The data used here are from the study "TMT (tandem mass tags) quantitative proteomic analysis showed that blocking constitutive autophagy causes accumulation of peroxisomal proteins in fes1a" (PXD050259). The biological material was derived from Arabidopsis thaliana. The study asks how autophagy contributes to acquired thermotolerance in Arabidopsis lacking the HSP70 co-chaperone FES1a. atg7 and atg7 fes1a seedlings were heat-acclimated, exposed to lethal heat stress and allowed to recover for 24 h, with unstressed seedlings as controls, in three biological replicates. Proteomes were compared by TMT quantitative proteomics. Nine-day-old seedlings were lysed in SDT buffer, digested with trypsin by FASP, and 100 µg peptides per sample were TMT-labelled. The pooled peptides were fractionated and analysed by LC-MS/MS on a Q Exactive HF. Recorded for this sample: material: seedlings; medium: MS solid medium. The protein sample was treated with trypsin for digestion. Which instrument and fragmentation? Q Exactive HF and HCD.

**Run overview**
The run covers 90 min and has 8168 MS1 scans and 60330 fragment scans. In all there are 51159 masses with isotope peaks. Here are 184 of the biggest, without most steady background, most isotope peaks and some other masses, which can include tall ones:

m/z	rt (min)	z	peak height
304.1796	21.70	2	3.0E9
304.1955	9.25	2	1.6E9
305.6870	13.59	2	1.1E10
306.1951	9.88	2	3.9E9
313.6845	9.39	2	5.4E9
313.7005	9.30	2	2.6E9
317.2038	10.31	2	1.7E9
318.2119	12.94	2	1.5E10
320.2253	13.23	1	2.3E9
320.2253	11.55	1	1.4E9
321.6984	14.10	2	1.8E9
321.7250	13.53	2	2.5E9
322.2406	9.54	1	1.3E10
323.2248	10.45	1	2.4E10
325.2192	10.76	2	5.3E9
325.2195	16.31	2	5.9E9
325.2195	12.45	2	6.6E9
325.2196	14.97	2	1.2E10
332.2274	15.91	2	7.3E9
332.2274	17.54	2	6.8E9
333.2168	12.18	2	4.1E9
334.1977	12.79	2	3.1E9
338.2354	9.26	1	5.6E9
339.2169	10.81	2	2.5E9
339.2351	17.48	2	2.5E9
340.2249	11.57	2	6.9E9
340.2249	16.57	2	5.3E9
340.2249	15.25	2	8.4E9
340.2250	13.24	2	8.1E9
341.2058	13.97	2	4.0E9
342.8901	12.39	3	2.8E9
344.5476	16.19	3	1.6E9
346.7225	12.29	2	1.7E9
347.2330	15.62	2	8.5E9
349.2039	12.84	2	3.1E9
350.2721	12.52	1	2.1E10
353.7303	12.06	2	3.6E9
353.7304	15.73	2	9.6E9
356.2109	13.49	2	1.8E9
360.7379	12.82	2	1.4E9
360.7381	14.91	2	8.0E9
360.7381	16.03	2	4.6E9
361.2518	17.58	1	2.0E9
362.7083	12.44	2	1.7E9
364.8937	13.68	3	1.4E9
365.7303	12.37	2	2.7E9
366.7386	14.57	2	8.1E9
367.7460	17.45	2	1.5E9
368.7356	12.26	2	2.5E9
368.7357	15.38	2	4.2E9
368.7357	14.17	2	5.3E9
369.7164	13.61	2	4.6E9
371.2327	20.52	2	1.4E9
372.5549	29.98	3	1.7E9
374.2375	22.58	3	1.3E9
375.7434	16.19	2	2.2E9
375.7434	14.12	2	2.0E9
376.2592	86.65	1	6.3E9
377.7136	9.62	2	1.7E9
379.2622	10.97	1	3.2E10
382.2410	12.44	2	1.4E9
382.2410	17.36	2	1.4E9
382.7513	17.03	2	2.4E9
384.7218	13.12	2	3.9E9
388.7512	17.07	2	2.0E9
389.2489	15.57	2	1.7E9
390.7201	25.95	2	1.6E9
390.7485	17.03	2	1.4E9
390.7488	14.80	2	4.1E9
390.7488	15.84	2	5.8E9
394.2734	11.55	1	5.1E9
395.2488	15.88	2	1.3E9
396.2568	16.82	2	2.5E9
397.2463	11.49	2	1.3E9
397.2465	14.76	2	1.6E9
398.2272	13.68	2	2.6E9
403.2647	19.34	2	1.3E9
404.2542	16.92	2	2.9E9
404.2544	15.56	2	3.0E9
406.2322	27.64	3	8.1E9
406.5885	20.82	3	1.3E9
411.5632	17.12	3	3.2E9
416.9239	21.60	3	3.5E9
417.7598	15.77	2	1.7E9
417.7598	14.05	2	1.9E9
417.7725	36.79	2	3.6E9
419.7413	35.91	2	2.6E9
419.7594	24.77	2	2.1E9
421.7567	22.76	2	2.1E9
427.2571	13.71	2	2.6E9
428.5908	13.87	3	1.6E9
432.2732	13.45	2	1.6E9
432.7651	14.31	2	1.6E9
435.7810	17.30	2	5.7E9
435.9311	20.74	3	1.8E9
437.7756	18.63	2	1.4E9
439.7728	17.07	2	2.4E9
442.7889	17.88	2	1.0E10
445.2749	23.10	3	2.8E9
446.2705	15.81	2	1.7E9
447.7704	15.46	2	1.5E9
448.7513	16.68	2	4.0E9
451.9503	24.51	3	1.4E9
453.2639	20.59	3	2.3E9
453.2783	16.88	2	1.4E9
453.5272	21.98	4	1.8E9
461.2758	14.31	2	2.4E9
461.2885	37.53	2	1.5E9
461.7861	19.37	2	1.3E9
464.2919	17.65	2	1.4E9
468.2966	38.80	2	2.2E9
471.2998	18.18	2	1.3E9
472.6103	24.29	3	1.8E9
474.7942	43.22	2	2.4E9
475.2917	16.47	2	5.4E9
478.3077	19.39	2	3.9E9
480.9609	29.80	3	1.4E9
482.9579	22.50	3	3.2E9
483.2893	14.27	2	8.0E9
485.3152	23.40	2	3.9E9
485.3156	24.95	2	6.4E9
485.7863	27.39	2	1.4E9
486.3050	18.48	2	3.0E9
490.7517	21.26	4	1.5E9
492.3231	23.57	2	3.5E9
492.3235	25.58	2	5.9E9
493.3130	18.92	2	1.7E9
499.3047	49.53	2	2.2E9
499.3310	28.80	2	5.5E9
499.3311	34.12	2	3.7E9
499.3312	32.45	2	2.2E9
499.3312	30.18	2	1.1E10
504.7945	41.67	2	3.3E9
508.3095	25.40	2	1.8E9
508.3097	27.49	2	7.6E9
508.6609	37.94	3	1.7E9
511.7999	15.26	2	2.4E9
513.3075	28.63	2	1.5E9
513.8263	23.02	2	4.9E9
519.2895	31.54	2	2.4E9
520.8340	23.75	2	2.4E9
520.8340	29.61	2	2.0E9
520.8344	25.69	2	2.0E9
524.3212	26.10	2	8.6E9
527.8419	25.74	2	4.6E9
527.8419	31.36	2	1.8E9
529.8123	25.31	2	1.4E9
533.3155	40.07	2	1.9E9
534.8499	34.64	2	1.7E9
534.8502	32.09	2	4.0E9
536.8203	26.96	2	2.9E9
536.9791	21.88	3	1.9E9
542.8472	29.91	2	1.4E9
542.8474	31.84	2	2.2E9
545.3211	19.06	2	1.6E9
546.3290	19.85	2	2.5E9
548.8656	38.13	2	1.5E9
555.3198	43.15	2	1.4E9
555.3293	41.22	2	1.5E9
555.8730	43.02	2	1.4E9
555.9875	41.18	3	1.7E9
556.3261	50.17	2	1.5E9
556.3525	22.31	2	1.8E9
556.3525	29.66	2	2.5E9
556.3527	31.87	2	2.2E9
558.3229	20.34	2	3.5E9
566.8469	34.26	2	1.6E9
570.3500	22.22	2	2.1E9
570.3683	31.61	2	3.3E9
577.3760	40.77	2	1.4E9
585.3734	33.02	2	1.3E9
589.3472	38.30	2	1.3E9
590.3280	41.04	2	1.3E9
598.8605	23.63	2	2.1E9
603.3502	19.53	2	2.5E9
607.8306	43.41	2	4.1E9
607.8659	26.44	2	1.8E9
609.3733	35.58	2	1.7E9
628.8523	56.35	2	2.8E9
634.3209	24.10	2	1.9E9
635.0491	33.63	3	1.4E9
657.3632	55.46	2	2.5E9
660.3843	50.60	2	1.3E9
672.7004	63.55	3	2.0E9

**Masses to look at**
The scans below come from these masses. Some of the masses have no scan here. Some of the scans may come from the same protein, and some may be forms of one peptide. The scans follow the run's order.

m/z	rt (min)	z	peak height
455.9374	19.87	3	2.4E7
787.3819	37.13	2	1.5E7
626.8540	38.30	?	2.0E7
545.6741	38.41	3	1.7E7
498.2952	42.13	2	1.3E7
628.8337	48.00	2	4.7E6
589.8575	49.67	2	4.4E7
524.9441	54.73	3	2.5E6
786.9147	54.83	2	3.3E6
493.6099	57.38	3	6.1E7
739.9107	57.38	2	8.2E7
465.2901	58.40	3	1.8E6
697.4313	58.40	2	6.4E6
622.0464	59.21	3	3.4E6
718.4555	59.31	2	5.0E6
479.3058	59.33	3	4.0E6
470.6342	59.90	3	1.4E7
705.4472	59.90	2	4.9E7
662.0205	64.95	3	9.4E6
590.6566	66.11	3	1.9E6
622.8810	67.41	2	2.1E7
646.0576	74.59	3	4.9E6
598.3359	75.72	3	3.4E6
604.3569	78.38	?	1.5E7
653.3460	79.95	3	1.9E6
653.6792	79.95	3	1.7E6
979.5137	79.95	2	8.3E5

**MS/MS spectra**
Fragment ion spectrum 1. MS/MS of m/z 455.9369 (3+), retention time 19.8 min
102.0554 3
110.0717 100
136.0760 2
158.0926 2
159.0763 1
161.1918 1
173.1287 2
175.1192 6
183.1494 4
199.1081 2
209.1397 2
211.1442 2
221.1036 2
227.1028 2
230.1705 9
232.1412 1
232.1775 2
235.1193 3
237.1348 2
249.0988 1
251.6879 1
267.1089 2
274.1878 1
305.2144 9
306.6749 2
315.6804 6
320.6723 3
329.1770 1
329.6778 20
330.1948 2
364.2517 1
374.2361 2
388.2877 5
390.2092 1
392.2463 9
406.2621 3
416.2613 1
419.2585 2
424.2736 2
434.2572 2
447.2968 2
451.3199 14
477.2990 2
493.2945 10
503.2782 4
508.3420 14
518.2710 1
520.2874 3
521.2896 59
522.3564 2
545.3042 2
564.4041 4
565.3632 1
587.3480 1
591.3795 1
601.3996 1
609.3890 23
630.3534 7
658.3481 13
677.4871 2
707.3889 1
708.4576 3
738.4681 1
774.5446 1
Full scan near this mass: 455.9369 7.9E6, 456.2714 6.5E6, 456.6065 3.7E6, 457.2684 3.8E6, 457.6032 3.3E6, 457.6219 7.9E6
Candidate sequences:
#1 (+304.21)-SEHVTGK(+304.21) | probable, 90%
Peak annotations: y1 +K(+304.21) 451.3199 | y2 +G 508.3420 | y3 +T 609.3890 | y4 +V 708.4576 | b1 +(+304.21)-S 392.2463 | b2 +E 521.2896 | b3 +H 658.3481 | b3 2+ 329.6778 | y3-H2O 591.3795 | b2-H2O 503.2782 | b3-H2O 2+ 320.6723 | a1 364.2517 | a2 493.2945 | a3 630.3534 | internal-TG 159.0763 | internal-HV-CO 209.1397 | internal-HV 237.1348 | internal-EH-H2O 249.0988 | internal-EH 267.1089 | Imm-E 102.0554 | Imm-H 110.0717 | cleaved tag 305.2144

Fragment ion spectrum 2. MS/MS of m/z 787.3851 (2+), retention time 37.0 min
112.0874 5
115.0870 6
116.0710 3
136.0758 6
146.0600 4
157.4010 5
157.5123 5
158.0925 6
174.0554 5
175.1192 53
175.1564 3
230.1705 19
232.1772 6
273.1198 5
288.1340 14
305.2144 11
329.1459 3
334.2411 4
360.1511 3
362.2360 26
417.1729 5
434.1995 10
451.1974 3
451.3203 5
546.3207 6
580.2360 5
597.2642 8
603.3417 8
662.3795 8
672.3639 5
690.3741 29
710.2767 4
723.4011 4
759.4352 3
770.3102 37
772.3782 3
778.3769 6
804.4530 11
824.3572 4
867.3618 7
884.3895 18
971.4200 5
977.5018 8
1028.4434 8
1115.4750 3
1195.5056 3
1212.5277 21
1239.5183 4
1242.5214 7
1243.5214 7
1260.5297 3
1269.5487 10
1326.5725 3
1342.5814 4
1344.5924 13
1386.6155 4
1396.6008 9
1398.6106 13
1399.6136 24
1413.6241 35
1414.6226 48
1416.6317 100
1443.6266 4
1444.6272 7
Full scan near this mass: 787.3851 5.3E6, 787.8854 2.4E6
Candidate sequences: none found

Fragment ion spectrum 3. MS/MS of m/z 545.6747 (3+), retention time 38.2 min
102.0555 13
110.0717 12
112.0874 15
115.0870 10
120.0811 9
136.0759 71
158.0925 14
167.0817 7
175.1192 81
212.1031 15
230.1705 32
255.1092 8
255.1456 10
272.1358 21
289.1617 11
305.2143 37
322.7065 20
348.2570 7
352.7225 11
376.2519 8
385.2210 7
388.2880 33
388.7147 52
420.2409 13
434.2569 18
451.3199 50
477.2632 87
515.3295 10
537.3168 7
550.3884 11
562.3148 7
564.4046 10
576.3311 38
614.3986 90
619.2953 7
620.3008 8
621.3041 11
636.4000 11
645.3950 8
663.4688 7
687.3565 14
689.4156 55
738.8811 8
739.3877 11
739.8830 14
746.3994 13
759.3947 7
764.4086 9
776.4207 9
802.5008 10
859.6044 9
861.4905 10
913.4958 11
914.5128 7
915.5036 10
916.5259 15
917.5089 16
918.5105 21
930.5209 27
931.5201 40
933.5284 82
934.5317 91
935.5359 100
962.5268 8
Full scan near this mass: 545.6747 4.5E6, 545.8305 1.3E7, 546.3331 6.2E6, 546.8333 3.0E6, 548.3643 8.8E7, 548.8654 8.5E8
Candidate sequences:
#1 (+304.21)-AREDPVIVK(+304.21) | probable, 90%
Peak annotations: y1 +K(+304.21) 451.3199 | y2 +V 550.3884 | y3 +I 663.4688 | b1 +(+304.21)-A 376.2519 | b4 +RED 776.4207 | b4 2+ 388.7147 | b2-NH3 515.3295 | b4-NH3 759.3947 | a1 348.2570 | Imm-E 102.0555 | Imm-R-NH3 112.0874 | cleaved tag 305.2143

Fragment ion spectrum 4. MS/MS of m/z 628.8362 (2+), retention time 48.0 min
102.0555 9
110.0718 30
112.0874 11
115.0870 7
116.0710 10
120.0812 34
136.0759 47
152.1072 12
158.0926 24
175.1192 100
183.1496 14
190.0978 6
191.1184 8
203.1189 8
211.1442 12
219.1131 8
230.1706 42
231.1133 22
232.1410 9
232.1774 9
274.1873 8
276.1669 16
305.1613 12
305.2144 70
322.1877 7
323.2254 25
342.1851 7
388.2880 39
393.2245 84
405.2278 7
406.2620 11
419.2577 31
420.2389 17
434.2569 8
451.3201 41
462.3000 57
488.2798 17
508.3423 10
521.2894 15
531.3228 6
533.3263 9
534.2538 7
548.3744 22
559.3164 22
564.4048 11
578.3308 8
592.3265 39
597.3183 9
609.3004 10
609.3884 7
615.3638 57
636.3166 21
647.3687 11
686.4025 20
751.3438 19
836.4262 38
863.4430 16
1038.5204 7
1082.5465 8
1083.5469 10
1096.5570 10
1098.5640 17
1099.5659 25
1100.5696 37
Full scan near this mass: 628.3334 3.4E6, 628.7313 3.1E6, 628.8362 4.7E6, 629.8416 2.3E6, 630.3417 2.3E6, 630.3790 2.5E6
Candidate sequences:
#1 (+304.21)-DLNTDAFR isolated at M+1 | confident, 99%
Peak annotations: y1 +R 175.1192 | y2 +F 322.1877 | y3 +A 393.2245 | y5 +TD 609.3004 | y7 +LN 836.4262 | b1 +(+304.21)-D 420.2389 | b2 +L 533.3263 | b3 +N 647.3687 | b5 +TD 863.4430 | y1-NH3 158.0926 | y2-NH3 305.1613 | Imm-R-NH3 112.0874 | Imm-F 120.0812 | cleaved tag 305.2144

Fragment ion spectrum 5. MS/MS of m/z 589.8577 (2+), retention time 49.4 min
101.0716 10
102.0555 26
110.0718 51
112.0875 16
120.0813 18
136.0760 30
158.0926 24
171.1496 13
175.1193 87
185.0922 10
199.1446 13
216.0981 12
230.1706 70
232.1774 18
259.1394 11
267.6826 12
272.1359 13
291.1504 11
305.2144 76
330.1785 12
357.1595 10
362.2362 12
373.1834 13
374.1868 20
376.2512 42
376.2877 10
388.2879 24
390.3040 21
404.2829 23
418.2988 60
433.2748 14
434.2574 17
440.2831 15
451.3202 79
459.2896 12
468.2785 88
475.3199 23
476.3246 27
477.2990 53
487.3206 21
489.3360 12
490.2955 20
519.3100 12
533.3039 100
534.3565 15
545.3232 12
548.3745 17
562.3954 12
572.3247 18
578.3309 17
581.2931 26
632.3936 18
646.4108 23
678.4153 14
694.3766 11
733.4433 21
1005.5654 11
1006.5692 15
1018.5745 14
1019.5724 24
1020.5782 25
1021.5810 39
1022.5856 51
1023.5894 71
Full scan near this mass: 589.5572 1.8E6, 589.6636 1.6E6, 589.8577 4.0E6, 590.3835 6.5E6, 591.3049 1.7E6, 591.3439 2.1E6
Candidate sequences:
#1 (+304.21)-IIDSVATR | confident, 98%
Peak annotations: y1 +R 175.1193 | y5 533.3039 | b1 +(+304.21)-I 418.2988 | b3 +ID 646.4108 | b4 +S 733.4433 | y1-NH3 158.0926 | y2-NH3 259.1394 | y3-NH3 330.1785 | a1 390.3040 | Imm-R-NH3 112.0875 | cleaved tag 305.2144

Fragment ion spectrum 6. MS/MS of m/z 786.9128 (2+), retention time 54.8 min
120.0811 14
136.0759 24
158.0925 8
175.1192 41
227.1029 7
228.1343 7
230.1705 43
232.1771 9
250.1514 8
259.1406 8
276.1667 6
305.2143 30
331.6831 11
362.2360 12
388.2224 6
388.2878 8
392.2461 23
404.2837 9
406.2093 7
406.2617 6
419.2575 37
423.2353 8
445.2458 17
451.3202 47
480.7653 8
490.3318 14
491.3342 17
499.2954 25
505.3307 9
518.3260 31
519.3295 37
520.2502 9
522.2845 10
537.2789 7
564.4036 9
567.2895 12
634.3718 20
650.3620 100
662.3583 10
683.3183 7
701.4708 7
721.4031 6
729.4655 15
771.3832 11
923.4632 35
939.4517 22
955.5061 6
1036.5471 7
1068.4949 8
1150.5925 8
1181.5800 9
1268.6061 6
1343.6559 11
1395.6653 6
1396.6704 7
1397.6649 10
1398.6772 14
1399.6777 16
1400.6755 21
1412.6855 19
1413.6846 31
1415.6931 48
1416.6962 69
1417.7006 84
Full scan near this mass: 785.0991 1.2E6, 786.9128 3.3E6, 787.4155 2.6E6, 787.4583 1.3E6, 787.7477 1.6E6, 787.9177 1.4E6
Candidate sequences:
#1 (+304.21)-SIESSDLNFTR | confident, 99%
Peak annotations: y1 +R 175.1192 | y2 +T 276.1667 | y3 +F 423.2353 | y4 +N 537.2789 | y5 +L 650.3620 | y8 +SSD 939.4517 | y9 +E 1068.4949 | y10 +I 1181.5800 | b1 +(+304.21)-S 392.2461 | b2 +I 505.3307 | b3 +E 634.3718 | b4 +S 721.4031 | b6 +SD 923.4632 | b7 +L 1036.5471 | b8 +N 1150.5925 | y1-NH3 158.0925 | y2-NH3 259.1406 | y3-NH3 406.2093 | y4-NH3 520.2502 | Imm-F 120.0811 | cleaved tag 305.2143

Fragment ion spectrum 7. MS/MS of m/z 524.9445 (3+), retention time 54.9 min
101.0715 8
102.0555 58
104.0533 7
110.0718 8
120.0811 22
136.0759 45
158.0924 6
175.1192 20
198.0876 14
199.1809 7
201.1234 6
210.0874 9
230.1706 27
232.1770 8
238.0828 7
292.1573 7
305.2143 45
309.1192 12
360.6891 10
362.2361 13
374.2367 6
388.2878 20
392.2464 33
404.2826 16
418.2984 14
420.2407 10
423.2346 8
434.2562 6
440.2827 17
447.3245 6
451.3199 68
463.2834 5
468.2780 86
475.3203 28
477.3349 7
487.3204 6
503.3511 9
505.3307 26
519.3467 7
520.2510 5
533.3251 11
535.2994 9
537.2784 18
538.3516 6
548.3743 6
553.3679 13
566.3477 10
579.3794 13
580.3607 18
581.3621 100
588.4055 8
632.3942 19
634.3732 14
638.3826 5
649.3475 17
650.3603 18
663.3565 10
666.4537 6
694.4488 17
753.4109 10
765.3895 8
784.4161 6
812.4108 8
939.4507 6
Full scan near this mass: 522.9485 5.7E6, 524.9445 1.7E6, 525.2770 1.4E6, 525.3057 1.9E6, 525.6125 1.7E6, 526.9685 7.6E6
Same neutral mass as scan 6, in a different charge state and at about the same time. Shared peaks include scan 6's b1, b2, b3, y1, y3, y4, y5 and y8.
Candidate sequences:
#1 (+304.21)-SIESSDLNFTR | confident, 99%
Peak annotations: y1 +R 175.1192 | y3 +FT 423.2346 | y4 +N 537.2784 | y5 +L 650.3603 | y6 +D 765.3895 | y8 +SS 939.4507 | b1 +(+304.21)-S 392.2464 | b2 +I 505.3307 | b3 +E 634.3732 | y1-NH3 158.0924 | y4-NH3 520.2510 | b2-H2O 487.3204 | a2 477.3349 | Imm-E 102.0555 | Imm-F 120.0811 | cleaved tag 305.2143
Likely co-fragmented peptide: (+304.21)-GETGYVQAAFAR [z=3] - y5 535.2994 | b4 649.3475 | y6 663.3565 | b5 812.4108

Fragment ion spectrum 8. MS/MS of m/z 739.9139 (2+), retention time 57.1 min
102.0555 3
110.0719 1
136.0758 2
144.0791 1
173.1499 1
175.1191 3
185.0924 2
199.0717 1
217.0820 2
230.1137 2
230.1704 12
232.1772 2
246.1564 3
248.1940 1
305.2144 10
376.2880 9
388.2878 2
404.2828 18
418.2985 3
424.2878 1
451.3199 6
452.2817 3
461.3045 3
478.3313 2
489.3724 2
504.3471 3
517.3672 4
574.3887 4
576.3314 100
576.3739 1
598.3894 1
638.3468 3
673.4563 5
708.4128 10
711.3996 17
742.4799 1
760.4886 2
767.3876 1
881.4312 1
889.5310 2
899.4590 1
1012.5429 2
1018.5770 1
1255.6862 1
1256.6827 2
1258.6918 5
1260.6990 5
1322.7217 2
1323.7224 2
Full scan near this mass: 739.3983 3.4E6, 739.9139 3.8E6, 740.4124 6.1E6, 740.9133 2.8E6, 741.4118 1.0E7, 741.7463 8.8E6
Candidate sequences:
#1 (+304.21)-FADENFK(+304.21) | probable, 90%
Peak annotations: y1 +K(+304.21) 451.3199 | y2 +F 598.3894 | b1 +(+304.21)-F 452.2817 | b3 +AD 638.3468 | b4 +E 767.3876 | b5 +N 881.4312 | a1 424.2878 | Imm-E 102.0555 | cleaved tag 305.2144

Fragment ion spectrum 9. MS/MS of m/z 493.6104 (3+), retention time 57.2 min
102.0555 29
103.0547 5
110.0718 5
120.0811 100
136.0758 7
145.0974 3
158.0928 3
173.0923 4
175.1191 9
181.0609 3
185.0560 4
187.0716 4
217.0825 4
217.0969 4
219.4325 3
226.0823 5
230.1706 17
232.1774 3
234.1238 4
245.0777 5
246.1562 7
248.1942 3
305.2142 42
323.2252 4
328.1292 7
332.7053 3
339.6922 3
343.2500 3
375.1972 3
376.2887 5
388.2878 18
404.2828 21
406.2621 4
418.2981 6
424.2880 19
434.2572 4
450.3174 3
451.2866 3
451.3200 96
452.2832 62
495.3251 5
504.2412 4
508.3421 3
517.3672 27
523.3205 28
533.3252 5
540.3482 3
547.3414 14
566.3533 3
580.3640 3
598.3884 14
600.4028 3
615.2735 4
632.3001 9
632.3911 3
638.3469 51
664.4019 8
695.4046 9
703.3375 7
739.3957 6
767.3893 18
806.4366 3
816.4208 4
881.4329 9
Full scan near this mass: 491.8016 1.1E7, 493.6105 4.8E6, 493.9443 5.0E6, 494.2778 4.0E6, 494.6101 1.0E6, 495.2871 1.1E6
Same neutral mass as scan 8, at another charge and at about the same time. The peaks in common include scan 8's b1, b3, b4, b5, y1 and y2.
Candidate sequences:
#1 (+304.21)-FADENFK(+304.21) | confident, 99%
Peak annotations: y1 +K(+304.21) 451.3200 | y2 +F 598.3884 | b1 +(+304.21)-F 452.2832 | b2 +A 523.3205 | b3 +D 638.3469 | b4 +E 767.3893 | b5 +N 881.4329 | y3-NH3 695.4046 | a1 424.2880 | a2 495.3251 | a4 739.3957 | internal-AD 187.0716 | internal-DE-CO 217.0825 | internal-DE 245.0777 | Imm-E 102.0555 | Imm-F 120.0811 | cleaved tag 305.2142

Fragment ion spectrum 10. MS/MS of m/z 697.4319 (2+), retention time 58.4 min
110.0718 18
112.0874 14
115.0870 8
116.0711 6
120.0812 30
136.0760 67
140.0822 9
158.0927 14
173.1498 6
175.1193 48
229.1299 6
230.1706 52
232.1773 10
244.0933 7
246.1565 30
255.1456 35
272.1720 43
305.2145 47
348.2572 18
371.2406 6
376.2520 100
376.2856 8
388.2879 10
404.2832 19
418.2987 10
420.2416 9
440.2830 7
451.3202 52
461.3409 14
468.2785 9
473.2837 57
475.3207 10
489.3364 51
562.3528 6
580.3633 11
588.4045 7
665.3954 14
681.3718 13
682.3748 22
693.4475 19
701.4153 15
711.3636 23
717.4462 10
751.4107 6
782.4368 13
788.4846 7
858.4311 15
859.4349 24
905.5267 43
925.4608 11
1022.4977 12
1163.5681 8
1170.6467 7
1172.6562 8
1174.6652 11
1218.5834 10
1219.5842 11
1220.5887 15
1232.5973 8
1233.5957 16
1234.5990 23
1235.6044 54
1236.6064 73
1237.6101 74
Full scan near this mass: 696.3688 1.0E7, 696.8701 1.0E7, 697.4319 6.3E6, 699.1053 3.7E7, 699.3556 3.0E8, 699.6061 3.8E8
Candidate sequences:
#1 (+304.21)-AIPDLEK(+304.21) | confident, 99%
Peak annotations: y1 +K(+304.21) 451.3202 | y2 +E 580.3633 | y3 +L 693.4475 | y5 +PD 905.5267 | b1 +(+304.21)-A 376.2520 | b2 +I 489.3364 | b4 +PD 701.4153 | y2-H2O 562.3528 | a1 348.2572 | a2 461.3409 | cleaved tag 305.2145

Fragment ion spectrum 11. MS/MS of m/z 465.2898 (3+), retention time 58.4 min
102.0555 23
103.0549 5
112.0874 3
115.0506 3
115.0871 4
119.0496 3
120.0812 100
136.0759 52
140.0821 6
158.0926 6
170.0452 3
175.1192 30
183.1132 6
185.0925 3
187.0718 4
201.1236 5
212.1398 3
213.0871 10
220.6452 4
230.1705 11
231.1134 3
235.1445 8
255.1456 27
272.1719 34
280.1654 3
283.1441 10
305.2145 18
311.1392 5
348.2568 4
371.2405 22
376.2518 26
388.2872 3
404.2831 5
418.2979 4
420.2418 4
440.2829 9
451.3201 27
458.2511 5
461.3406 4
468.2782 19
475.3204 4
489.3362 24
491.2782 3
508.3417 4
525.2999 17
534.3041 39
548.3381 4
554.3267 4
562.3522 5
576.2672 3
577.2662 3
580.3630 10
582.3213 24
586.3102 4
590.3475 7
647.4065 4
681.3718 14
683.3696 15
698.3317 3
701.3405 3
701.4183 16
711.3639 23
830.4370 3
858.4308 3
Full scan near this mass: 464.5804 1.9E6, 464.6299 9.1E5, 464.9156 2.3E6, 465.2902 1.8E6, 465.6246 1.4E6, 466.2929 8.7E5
The same neutral mass as scan 10, in a different charge state and at about the same time. The peaks in common include that scan's b1, b2, b4, y1 and y2.
Candidate sequences:
#1 (+304.21)-AIPDLEK(+304.21) | probable, 95%
Peak annotations: y1 +K(+304.21) 451.3201 | y2 +E 580.3630 | b1 +(+304.21)-A 376.2518 | b2 +I 489.3362 | b4 +PD 701.4183 | y2-H2O 562.3522 | a1 348.2568 | a2 461.3406 | Imm-E 102.0555 | cleaved tag 305.2145
Likely co-fragmented peptide: (+304.21)-YGGEFYVPR [z=3] - y1 175.1192 | y2 272.1719 | y3 371.2405 | b2 525.2999 | y4 534.3041 | b3 582.3213 | y5 681.3718 | b4 711.3639 | b5 858.4308

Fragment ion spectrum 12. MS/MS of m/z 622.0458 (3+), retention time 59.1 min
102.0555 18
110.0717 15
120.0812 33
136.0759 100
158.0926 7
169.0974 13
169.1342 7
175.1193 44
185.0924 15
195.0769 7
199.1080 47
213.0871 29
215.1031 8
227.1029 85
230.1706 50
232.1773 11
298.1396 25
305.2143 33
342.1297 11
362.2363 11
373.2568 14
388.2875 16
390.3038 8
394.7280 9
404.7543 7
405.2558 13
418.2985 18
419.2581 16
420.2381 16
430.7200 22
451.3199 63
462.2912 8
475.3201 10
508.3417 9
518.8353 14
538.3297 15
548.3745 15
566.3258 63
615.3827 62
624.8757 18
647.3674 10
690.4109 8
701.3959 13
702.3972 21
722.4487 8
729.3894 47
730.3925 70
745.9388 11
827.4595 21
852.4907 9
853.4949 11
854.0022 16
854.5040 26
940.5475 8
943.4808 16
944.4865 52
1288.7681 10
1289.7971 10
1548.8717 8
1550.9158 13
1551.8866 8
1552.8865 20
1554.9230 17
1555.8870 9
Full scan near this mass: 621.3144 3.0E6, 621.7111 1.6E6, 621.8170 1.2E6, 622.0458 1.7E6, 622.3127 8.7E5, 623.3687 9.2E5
Candidate sequences:
#1 (+304.21)-DAK(+304.21)LPDIEVVR isolated at M+1 | confident, 99%
Peak annotations: y1 +R 175.1193 | y3 +VV 373.2568 | y5 +IE 615.3827 | y7 +PD 827.4595 | y8 +L 940.5475 | y10 2+ +AK(+304.21) 722.4487 | b1 +(+304.21)-D 420.2381 | b3 2+ +AK(+304.21) 462.2912 | b4 2+ +L 518.8353 | b6 2+ +PD 624.8757 | b8 2+ +IE 745.9388 | y1-NH3 158.0926 | Imm-E 102.0555 | cleaved tag 305.2143

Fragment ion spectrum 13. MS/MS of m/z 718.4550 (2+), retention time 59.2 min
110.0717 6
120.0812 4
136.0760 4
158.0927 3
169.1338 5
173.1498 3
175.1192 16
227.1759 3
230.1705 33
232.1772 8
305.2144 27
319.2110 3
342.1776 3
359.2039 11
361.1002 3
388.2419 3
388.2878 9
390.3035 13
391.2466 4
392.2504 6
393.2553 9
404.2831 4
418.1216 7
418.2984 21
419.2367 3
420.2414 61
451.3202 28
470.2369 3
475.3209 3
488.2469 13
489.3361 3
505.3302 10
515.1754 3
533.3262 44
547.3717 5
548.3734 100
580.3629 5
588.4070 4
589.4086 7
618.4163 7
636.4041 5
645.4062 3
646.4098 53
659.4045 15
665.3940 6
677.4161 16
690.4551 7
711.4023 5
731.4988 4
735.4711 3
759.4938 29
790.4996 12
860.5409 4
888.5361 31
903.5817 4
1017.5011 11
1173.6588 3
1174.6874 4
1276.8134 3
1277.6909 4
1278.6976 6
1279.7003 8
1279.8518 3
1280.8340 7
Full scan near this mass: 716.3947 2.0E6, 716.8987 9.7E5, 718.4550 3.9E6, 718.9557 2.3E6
Candidate sequences:
#1 (+304.21)-DIIIEPK(+304.21) | confident, 99%
Peak annotations: y1 +K(+304.21) 451.3202 | y2 +P 548.3734 | y3 +E 677.4161 | y4 +I 790.4996 | y5 +I 903.5817 | b1 +(+304.21)-D 420.2414 | b2 +I 533.3262 | b3 +I 646.4098 | b4 +I 759.4938 | b5 +E 888.5361 | y3-H2O 659.4045 | a1 392.2504 | a2 505.3302 | a3 618.4163 | a4 731.4988 | a5 860.5409 | internal-II 227.1759 | cleaved tag 305.2144

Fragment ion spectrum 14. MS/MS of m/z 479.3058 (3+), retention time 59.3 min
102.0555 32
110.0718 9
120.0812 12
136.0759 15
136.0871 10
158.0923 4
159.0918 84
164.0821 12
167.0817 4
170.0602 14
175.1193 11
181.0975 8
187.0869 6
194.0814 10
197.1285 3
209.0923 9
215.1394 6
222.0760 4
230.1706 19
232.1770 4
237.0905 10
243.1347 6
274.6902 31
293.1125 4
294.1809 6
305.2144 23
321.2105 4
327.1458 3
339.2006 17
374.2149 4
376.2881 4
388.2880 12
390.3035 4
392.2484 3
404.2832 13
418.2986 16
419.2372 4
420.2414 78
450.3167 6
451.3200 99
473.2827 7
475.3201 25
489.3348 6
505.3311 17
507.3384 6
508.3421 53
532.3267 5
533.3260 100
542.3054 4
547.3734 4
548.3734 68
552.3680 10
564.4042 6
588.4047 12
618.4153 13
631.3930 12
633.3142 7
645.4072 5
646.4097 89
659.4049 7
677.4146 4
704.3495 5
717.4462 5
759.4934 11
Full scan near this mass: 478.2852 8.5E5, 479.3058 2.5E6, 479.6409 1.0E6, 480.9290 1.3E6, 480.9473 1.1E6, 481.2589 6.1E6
Same neutral mass as scan 13, in a different charge state and at about the same time. Shared peaks include scan 13's b1, b2, b3, b4, y1, y2 and y3.
Candidate sequences:
#1 (+304.21)-DIIIEPK(+304.21) | confident, 98%
Peak annotations: y1 +K(+304.21) 451.3200 | y2 +P 548.3734 | y2 2+ 274.6902 | y3 +E 677.4146 | b1 +(+304.21)-D 420.2414 | b2 +I 533.3260 | b3 +I 646.4097 | b4 +I 759.4934 | y3-H2O 659.4049 | a1 392.2484 | a2 505.3311 | a3 618.4153 | internal-IE-CO 215.1394 | internal-IE 243.1347 | Imm-E 102.0555 | cleaved tag 305.2144

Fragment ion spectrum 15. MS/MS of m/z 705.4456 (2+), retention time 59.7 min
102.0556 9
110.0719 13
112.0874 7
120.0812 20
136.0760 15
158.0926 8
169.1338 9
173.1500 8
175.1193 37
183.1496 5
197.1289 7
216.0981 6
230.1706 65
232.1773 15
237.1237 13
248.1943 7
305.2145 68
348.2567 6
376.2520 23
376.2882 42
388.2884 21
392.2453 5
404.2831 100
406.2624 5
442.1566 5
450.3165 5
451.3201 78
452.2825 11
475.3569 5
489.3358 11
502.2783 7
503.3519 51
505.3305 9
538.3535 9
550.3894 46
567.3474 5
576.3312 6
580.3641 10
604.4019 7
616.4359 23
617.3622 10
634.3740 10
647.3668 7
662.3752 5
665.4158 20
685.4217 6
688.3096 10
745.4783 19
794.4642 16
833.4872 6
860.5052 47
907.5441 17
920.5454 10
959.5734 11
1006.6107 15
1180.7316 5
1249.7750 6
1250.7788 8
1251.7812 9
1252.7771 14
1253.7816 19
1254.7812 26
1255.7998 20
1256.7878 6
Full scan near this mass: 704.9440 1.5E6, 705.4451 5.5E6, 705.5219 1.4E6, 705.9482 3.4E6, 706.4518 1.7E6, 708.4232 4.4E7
Candidate sequences:
#1 (+304.21)-VVLEDVK(+304.21) | confident, 99%
Peak annotations: y1 +K(+304.21) 451.3201 | y2 +V 550.3894 | y3 +D 665.4158 | y4 +E 794.4642 | y5 +L 907.5441 | y6 +V 1006.6107 | b1 +(+304.21)-V 404.2831 | b2 +V 503.3519 | b3 +L 616.4359 | b4 +E 745.4783 | b5 +D 860.5052 | b6 +V 959.5734 | a1 376.2882 | a2 475.3569 | Imm-E 102.0556 | cleaved tag 305.2145

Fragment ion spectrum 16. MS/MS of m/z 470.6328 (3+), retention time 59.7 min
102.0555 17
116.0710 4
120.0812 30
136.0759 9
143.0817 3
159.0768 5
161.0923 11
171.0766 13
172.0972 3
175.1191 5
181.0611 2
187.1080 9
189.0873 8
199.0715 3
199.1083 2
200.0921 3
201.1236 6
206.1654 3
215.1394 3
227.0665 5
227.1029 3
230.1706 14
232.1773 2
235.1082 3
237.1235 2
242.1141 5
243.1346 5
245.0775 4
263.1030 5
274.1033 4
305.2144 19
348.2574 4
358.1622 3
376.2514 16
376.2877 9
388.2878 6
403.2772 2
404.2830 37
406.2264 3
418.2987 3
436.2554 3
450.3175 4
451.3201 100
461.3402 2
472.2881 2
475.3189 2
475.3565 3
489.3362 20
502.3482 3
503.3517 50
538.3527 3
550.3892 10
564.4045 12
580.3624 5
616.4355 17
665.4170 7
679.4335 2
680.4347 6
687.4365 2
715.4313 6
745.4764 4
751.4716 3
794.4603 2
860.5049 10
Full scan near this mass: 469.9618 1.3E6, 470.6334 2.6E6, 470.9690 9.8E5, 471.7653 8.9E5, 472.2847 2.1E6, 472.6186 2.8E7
The same neutral mass as scan 15, at another charge and at about the same time. Shared peaks include scan 15's b2, b3, b4, b5, y1, y2, y3 and y4.
Candidate sequences:
#1 (+304.21)-VVLEDVK(+304.21) | confident, 99%
Peak annotations: y1 +K(+304.21) 451.3201 | y2 +V 550.3892 | y3 +D 665.4170 | y4 +E 794.4603 | b1 +(+304.21)-V 404.2830 | b2 +V 503.3517 | b3 +L 616.4355 | b4 +E 745.4764 | b5 +D 860.5049 | a1 376.2877 | a2 475.3565 | internal-LE-CO 215.1394 | internal-ED-H2O 227.0665 | internal-LE 243.1346 | internal-ED 245.0775 | internal-LED 358.1622 | Imm-E 102.0555 | cleaved tag 305.2144

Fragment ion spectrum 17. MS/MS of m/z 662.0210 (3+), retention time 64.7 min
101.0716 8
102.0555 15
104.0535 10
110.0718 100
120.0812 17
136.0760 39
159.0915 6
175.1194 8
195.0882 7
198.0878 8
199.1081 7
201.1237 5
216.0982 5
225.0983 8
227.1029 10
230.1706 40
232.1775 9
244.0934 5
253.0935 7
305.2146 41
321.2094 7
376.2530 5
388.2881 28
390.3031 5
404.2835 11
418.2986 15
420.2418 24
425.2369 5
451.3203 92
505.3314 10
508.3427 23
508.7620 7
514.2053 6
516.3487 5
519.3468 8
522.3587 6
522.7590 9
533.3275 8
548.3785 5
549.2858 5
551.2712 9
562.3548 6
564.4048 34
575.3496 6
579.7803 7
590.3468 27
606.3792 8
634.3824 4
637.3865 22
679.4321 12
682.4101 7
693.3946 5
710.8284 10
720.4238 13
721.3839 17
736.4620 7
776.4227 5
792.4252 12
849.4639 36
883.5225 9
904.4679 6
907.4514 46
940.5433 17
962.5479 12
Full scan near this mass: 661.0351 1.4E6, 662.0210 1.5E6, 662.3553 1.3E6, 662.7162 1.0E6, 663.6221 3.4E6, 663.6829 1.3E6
Candidate sequences:
#1 (+304.21)-DLGMADHGGFDLK(+304.21) | confident, 99%
Peak annotations: y1 +K(+304.21) 451.3203 | y2 +L 564.4048 | y3 +D 679.4321 | y5 +GF 883.5225 | y6 +G 940.5433 | b1 +(+304.21)-D 420.2418 | b2 +L 533.3275 | b3 +G 590.3468 | b4 +M 721.3839 | b5 +A 792.4252 | b6 +D 907.4514 | b7 2+ +H 522.7590 | b8 2+ +G 551.2712 | b9 2+ +G 579.7803 | b11 2+ +FD 710.8284 | a2 505.3314 | a3 562.3548 | a4 693.3946 | internal-HG 195.0882 | internal-DH-CO 225.0983 | internal-DH 253.0935 | Imm-M 104.0535 | Imm-H 110.0718 | Imm-F 120.0812 | cleaved tag 305.2146

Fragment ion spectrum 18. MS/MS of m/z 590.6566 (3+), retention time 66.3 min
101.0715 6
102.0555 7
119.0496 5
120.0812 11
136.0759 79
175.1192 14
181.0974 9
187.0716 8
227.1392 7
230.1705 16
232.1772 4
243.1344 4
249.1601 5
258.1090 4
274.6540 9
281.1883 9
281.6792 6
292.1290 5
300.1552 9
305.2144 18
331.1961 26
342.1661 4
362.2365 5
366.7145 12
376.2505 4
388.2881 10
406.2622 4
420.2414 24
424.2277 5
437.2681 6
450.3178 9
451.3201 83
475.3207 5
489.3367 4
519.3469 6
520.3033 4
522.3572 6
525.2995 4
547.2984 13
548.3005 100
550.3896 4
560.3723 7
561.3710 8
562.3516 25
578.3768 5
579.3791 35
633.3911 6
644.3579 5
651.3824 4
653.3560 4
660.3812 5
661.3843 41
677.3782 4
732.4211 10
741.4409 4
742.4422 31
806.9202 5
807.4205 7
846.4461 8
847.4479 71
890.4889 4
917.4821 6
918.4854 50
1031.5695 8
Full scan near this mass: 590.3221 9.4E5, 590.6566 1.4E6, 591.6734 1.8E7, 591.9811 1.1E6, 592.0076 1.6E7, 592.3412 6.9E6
Candidate sequences: unidentified

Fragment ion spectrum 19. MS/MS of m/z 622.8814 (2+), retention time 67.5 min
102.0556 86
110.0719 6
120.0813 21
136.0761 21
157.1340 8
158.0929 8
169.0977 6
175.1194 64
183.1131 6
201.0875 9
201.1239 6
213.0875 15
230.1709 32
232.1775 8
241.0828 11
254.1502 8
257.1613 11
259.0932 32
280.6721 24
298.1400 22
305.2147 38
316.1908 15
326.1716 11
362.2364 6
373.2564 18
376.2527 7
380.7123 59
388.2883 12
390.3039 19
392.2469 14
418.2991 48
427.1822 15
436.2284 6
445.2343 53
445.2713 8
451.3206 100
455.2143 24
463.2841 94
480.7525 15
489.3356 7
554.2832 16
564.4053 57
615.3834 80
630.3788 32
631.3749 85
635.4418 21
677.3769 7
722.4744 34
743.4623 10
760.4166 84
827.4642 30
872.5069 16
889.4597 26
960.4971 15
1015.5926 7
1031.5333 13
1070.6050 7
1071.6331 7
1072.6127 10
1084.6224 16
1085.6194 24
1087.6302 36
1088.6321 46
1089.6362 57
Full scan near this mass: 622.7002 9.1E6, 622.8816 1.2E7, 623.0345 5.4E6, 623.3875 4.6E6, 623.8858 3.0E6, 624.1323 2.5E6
Candidate sequences:
#1 (+304.21)-LPDIEVVR | confident, 98%
Peak annotations: y1 +R 175.1194 | y3 +VV 373.2564 | y5 +IE 615.3834 | y7 +PD 827.4642 | b1 +(+304.21)-L 418.2991 | b3 +PD 630.3788 | b4 +I 743.4623 | b5 +E 872.5069 | y1-NH3 158.0929 | y2-NH3 257.1613 | a1 390.3039 | Imm-E 102.0556 | cleaved tag 305.2147

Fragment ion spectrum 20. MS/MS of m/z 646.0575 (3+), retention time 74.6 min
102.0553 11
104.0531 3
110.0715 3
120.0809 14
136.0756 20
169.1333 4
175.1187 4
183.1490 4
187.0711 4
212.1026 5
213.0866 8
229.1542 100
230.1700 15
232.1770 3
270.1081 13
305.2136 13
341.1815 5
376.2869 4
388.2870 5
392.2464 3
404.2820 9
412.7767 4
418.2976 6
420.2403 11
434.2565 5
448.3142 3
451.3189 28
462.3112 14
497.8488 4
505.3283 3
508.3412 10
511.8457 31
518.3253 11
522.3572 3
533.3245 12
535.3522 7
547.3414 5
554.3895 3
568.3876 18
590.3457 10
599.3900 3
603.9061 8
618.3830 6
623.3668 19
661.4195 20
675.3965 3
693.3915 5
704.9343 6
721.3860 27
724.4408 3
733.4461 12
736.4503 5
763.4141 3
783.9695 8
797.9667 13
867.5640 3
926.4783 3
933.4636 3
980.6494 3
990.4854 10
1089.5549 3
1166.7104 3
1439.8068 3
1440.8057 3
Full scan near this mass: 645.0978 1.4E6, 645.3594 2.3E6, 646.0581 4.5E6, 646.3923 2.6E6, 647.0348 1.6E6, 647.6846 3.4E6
Candidate sequences:
#1 (+304.21)-SK(+304.21)VVIADSGELPL | confident, 99%
Peak annotations: y2 +PL 229.1542 | b1 +(+304.21)-S 392.2464 | b2 2+ +K(+304.21) 412.7767 | b3 2+ +V 462.3112 | b4 2+ +V 511.8457 | b5 2+ +I 568.3876 | b6 2+ +A 603.9061 | b7 2+ +D 661.4195 | b8 2+ +S 704.9343 | b9 2+ +G 733.4461 | b10 2+ +E 797.9667 | b9-H2O 2+ 724.4408 | Imm-E 102.0553 | cleaved tag 305.2136

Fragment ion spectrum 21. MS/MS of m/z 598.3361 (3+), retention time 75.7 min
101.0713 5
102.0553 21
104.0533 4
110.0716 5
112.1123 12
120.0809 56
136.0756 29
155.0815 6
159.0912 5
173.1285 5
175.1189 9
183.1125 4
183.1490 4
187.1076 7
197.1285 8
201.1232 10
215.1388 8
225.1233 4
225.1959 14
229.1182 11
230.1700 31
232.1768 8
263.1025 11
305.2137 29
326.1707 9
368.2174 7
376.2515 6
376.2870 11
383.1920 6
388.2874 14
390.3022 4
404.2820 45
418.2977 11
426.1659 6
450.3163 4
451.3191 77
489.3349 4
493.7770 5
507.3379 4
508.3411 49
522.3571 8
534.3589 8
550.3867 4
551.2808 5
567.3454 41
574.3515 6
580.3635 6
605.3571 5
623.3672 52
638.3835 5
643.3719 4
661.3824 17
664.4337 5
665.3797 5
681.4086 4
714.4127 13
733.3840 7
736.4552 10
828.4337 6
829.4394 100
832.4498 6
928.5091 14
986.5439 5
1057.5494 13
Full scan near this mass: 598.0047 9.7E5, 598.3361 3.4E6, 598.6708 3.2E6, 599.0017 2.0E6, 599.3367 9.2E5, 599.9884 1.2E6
Candidate sequences:
#1 (+304.21)-VYFDVEIDGK(+304.21) | confident, 99%
Peak annotations: y1 +K(+304.21) 451.3191 | y2 +G 508.3411 | y3 +D 623.3672 | y4 +I 736.4552 | b1 +(+304.21)-V 404.2820 | b2 +Y 567.3454 | b3 +F 714.4127 | b4 +D 829.4394 | b5 +V 928.5091 | b6 +E 1057.5494 | y3-H2O 605.3571 | a1 376.2870 | internal-VE-CO 201.1232 | internal-VE 229.1182 | internal-FD 263.1025 | internal-YFD 426.1659 | Imm-E 102.0553 | Imm-F 120.0809 | Imm-Y 136.0756 | cleaved tag 305.2137

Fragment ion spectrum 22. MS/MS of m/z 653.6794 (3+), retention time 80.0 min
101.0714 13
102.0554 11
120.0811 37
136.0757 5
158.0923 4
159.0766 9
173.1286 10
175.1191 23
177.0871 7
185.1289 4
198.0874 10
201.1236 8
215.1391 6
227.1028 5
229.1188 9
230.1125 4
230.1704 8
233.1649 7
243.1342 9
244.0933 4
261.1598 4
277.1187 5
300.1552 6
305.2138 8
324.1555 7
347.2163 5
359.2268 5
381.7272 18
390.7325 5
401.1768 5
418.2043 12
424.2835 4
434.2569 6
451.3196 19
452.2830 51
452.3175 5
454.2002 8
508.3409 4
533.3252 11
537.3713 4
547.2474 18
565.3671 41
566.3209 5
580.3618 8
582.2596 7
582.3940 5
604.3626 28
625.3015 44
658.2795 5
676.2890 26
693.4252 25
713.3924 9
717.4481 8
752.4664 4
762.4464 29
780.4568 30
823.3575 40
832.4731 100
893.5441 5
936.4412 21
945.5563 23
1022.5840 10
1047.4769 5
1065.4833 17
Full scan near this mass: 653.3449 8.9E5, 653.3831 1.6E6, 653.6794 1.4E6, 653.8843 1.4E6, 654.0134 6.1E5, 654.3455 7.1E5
Candidate sequences:
#1 (+304.21)-FLQSLELFEENER isolated at M+1 | confident, 99%
Peak annotations: y1 +R 175.1191 | y3 +NE 418.2043 | y4 +E 547.2474 | y5 +E 676.2890 | y6 +F 823.3575 | y7 +L 936.4412 | y8 +E 1065.4833 | b1 +(+304.21)-F 452.2830 | b2 +L 565.3671 | b3 +Q 693.4252 | b4 +S 780.4568 | b5 +L 893.5441 | b6 +E 1022.5840 | y1-NH3 158.0923 | y3-NH3 401.1768 | y5-H2O 658.2795 | y8-H2O 1047.4769 | b4-H2O 762.4464 | a1 424.2835 | a2 537.3713 | a4 752.4664 | internal-SL-CO 173.1286 | internal-SL 201.1236 | internal-LE-CO 215.1391 | internal-LF-CO 233.1649 | internal-LE 243.1342 | internal-EN 244.0933 | internal-LF 261.1598 | internal-FE 277.1187 | Imm-Q 101.0714 | Imm-E 102.0554 | Imm-F 120.0811 | cleaved tag 305.2138

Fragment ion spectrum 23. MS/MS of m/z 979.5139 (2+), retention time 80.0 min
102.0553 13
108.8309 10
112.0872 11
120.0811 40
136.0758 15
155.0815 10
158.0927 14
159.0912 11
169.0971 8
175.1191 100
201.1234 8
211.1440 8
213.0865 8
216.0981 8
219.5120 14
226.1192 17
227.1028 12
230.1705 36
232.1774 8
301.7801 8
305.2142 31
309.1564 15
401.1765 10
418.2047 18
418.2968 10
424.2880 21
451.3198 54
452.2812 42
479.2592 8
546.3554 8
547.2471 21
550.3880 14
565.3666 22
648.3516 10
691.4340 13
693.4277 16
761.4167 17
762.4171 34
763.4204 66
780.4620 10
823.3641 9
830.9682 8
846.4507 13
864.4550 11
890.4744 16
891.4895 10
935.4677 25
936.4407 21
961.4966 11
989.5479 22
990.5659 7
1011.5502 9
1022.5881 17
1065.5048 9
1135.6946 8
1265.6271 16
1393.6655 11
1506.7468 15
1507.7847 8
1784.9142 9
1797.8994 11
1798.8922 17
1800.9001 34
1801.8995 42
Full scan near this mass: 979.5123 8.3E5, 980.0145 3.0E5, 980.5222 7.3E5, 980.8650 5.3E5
Candidate sequences:
#1 (+304.21)-FLQSLELFEENER | confident, 99%
Peak annotations: y1 +R 175.1191 | y3 +NE 418.2047 | y4 +E 547.2471 | y6 +FE 823.3641 | y7 +L 936.4407 | y11 1393.6655 | y12 +L 1506.7468 | b1 +(+304.21)-F 452.2812 | b2 +L 565.3666 | b3 +Q 693.4277 | b4 +S 780.4620 | b6 +LE 1022.5881 | y1-NH3 158.0927 | y3-NH3 401.1765 | a1 424.2880 | Imm-E 102.0553 | Imm-R-NH3 112.0872 | Imm-F 120.0811 | cleaved tag 305.2142

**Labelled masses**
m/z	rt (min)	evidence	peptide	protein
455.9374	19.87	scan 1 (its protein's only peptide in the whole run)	(+304.21)-SEHVTGK(+304.21)	F2A19.140 (rests on one peptide)
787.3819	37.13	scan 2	unassigned	-
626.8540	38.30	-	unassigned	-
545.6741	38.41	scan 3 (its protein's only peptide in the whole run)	(+304.21)-AREDPVIVK(+304.21)	AtTam37 zinc finger domain-containing protein (Q9FN40) (rests on one peptide)
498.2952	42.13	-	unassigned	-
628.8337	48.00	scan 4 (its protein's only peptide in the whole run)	(+304.21)-DLNTDAFR isolated at M+1	BGLU18 (rests on one peptide)
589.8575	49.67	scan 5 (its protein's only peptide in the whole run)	(+304.21)-IIDSVATR	At1g62640 (rests on one peptide)
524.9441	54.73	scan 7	(+304.21)-SIESSDLNFTR	Gb|AAD26879.1 (Q9FG63)
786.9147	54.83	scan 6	(+304.21)-SIESSDLNFTR	Gb|AAD26879.1 (Q9FG63)
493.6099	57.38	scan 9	(+304.21)-FADENFK(+304.21)	CYP19-4 (or a close relative)
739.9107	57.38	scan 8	(+304.21)-FADENFK(+304.21)	CYP19-4 (or a close relative)
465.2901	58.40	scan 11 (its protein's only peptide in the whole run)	(+304.21)-AIPDLEK(+304.21)	MTR4 (rests on one peptide)
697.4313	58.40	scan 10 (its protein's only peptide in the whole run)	(+304.21)-AIPDLEK(+304.21)	MTR4 (rests on one peptide)
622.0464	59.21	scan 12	(+304.21)-DAK(+304.21)LPDIEVVR isolated at M+1	Gb|AAD26879.1 (Q9FG63)
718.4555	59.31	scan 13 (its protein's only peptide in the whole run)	(+304.21)-DIIIEPK(+304.21)	CXE2 (rests on one peptide)
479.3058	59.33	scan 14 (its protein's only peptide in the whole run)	(+304.21)-DIIIEPK(+304.21)	CXE2 (rests on one peptide)
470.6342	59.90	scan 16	(+304.21)-VVLEDVK(+304.21)	Riboflavin synthase (A0A7G2E9R5)
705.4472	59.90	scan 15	(+304.21)-VVLEDVK(+304.21)	Riboflavin synthase (A0A7G2E9R5)
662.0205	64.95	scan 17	(+304.21)-DLGMADHGGFDLK(+304.21)	Riboflavin synthase (A0A7G2E9R5)
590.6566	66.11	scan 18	unassigned	-
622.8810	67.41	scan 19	(+304.21)-LPDIEVVR	Gb|AAD26879.1 (Q9FG63)
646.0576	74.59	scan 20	(+304.21)-SK(+304.21)VVIADSGELPL	CYP19-4
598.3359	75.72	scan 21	(+304.21)-VYFDVEIDGK(+304.21)	CYP19-4 (or a close relative)
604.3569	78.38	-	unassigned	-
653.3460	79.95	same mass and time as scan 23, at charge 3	(+304.21)-FLQSLELFEENER	Gb|AAD26879.1 (Q9FG63)
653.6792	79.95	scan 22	(+304.21)-FLQSLELFEENER isolated at M+1	Gb|AAD26879.1 (Q9FG63)
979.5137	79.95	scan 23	(+304.21)-FLQSLELFEENER	Gb|AAD26879.1 (Q9FG63)

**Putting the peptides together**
- Scans 6, 7, 12, 19, 22 and 23: 4 peptides of Gb|AAD26879.1 (Q9FG63). These scans cover residues 69-79, 149-161 and 301-311 of its 429 residues.
- Scans 8, 9, 20 and 21: 3 peptides of Peptidyl-prolyl cis-trans isomerase CYP19-4 (CYP19-4, Q8LDP4). These scans cover residues 34-43, 118-124 and 189-201 of its 201 residues. 2 of the peptides could also come from a close relative.
- Scans 15, 16 and 17: 2 peptides of Riboflavin synthase (AT9943_LOCUS7240, A0A7G2E9R5). These scans cover residues 483-495 and 500-506 of its 677 residues.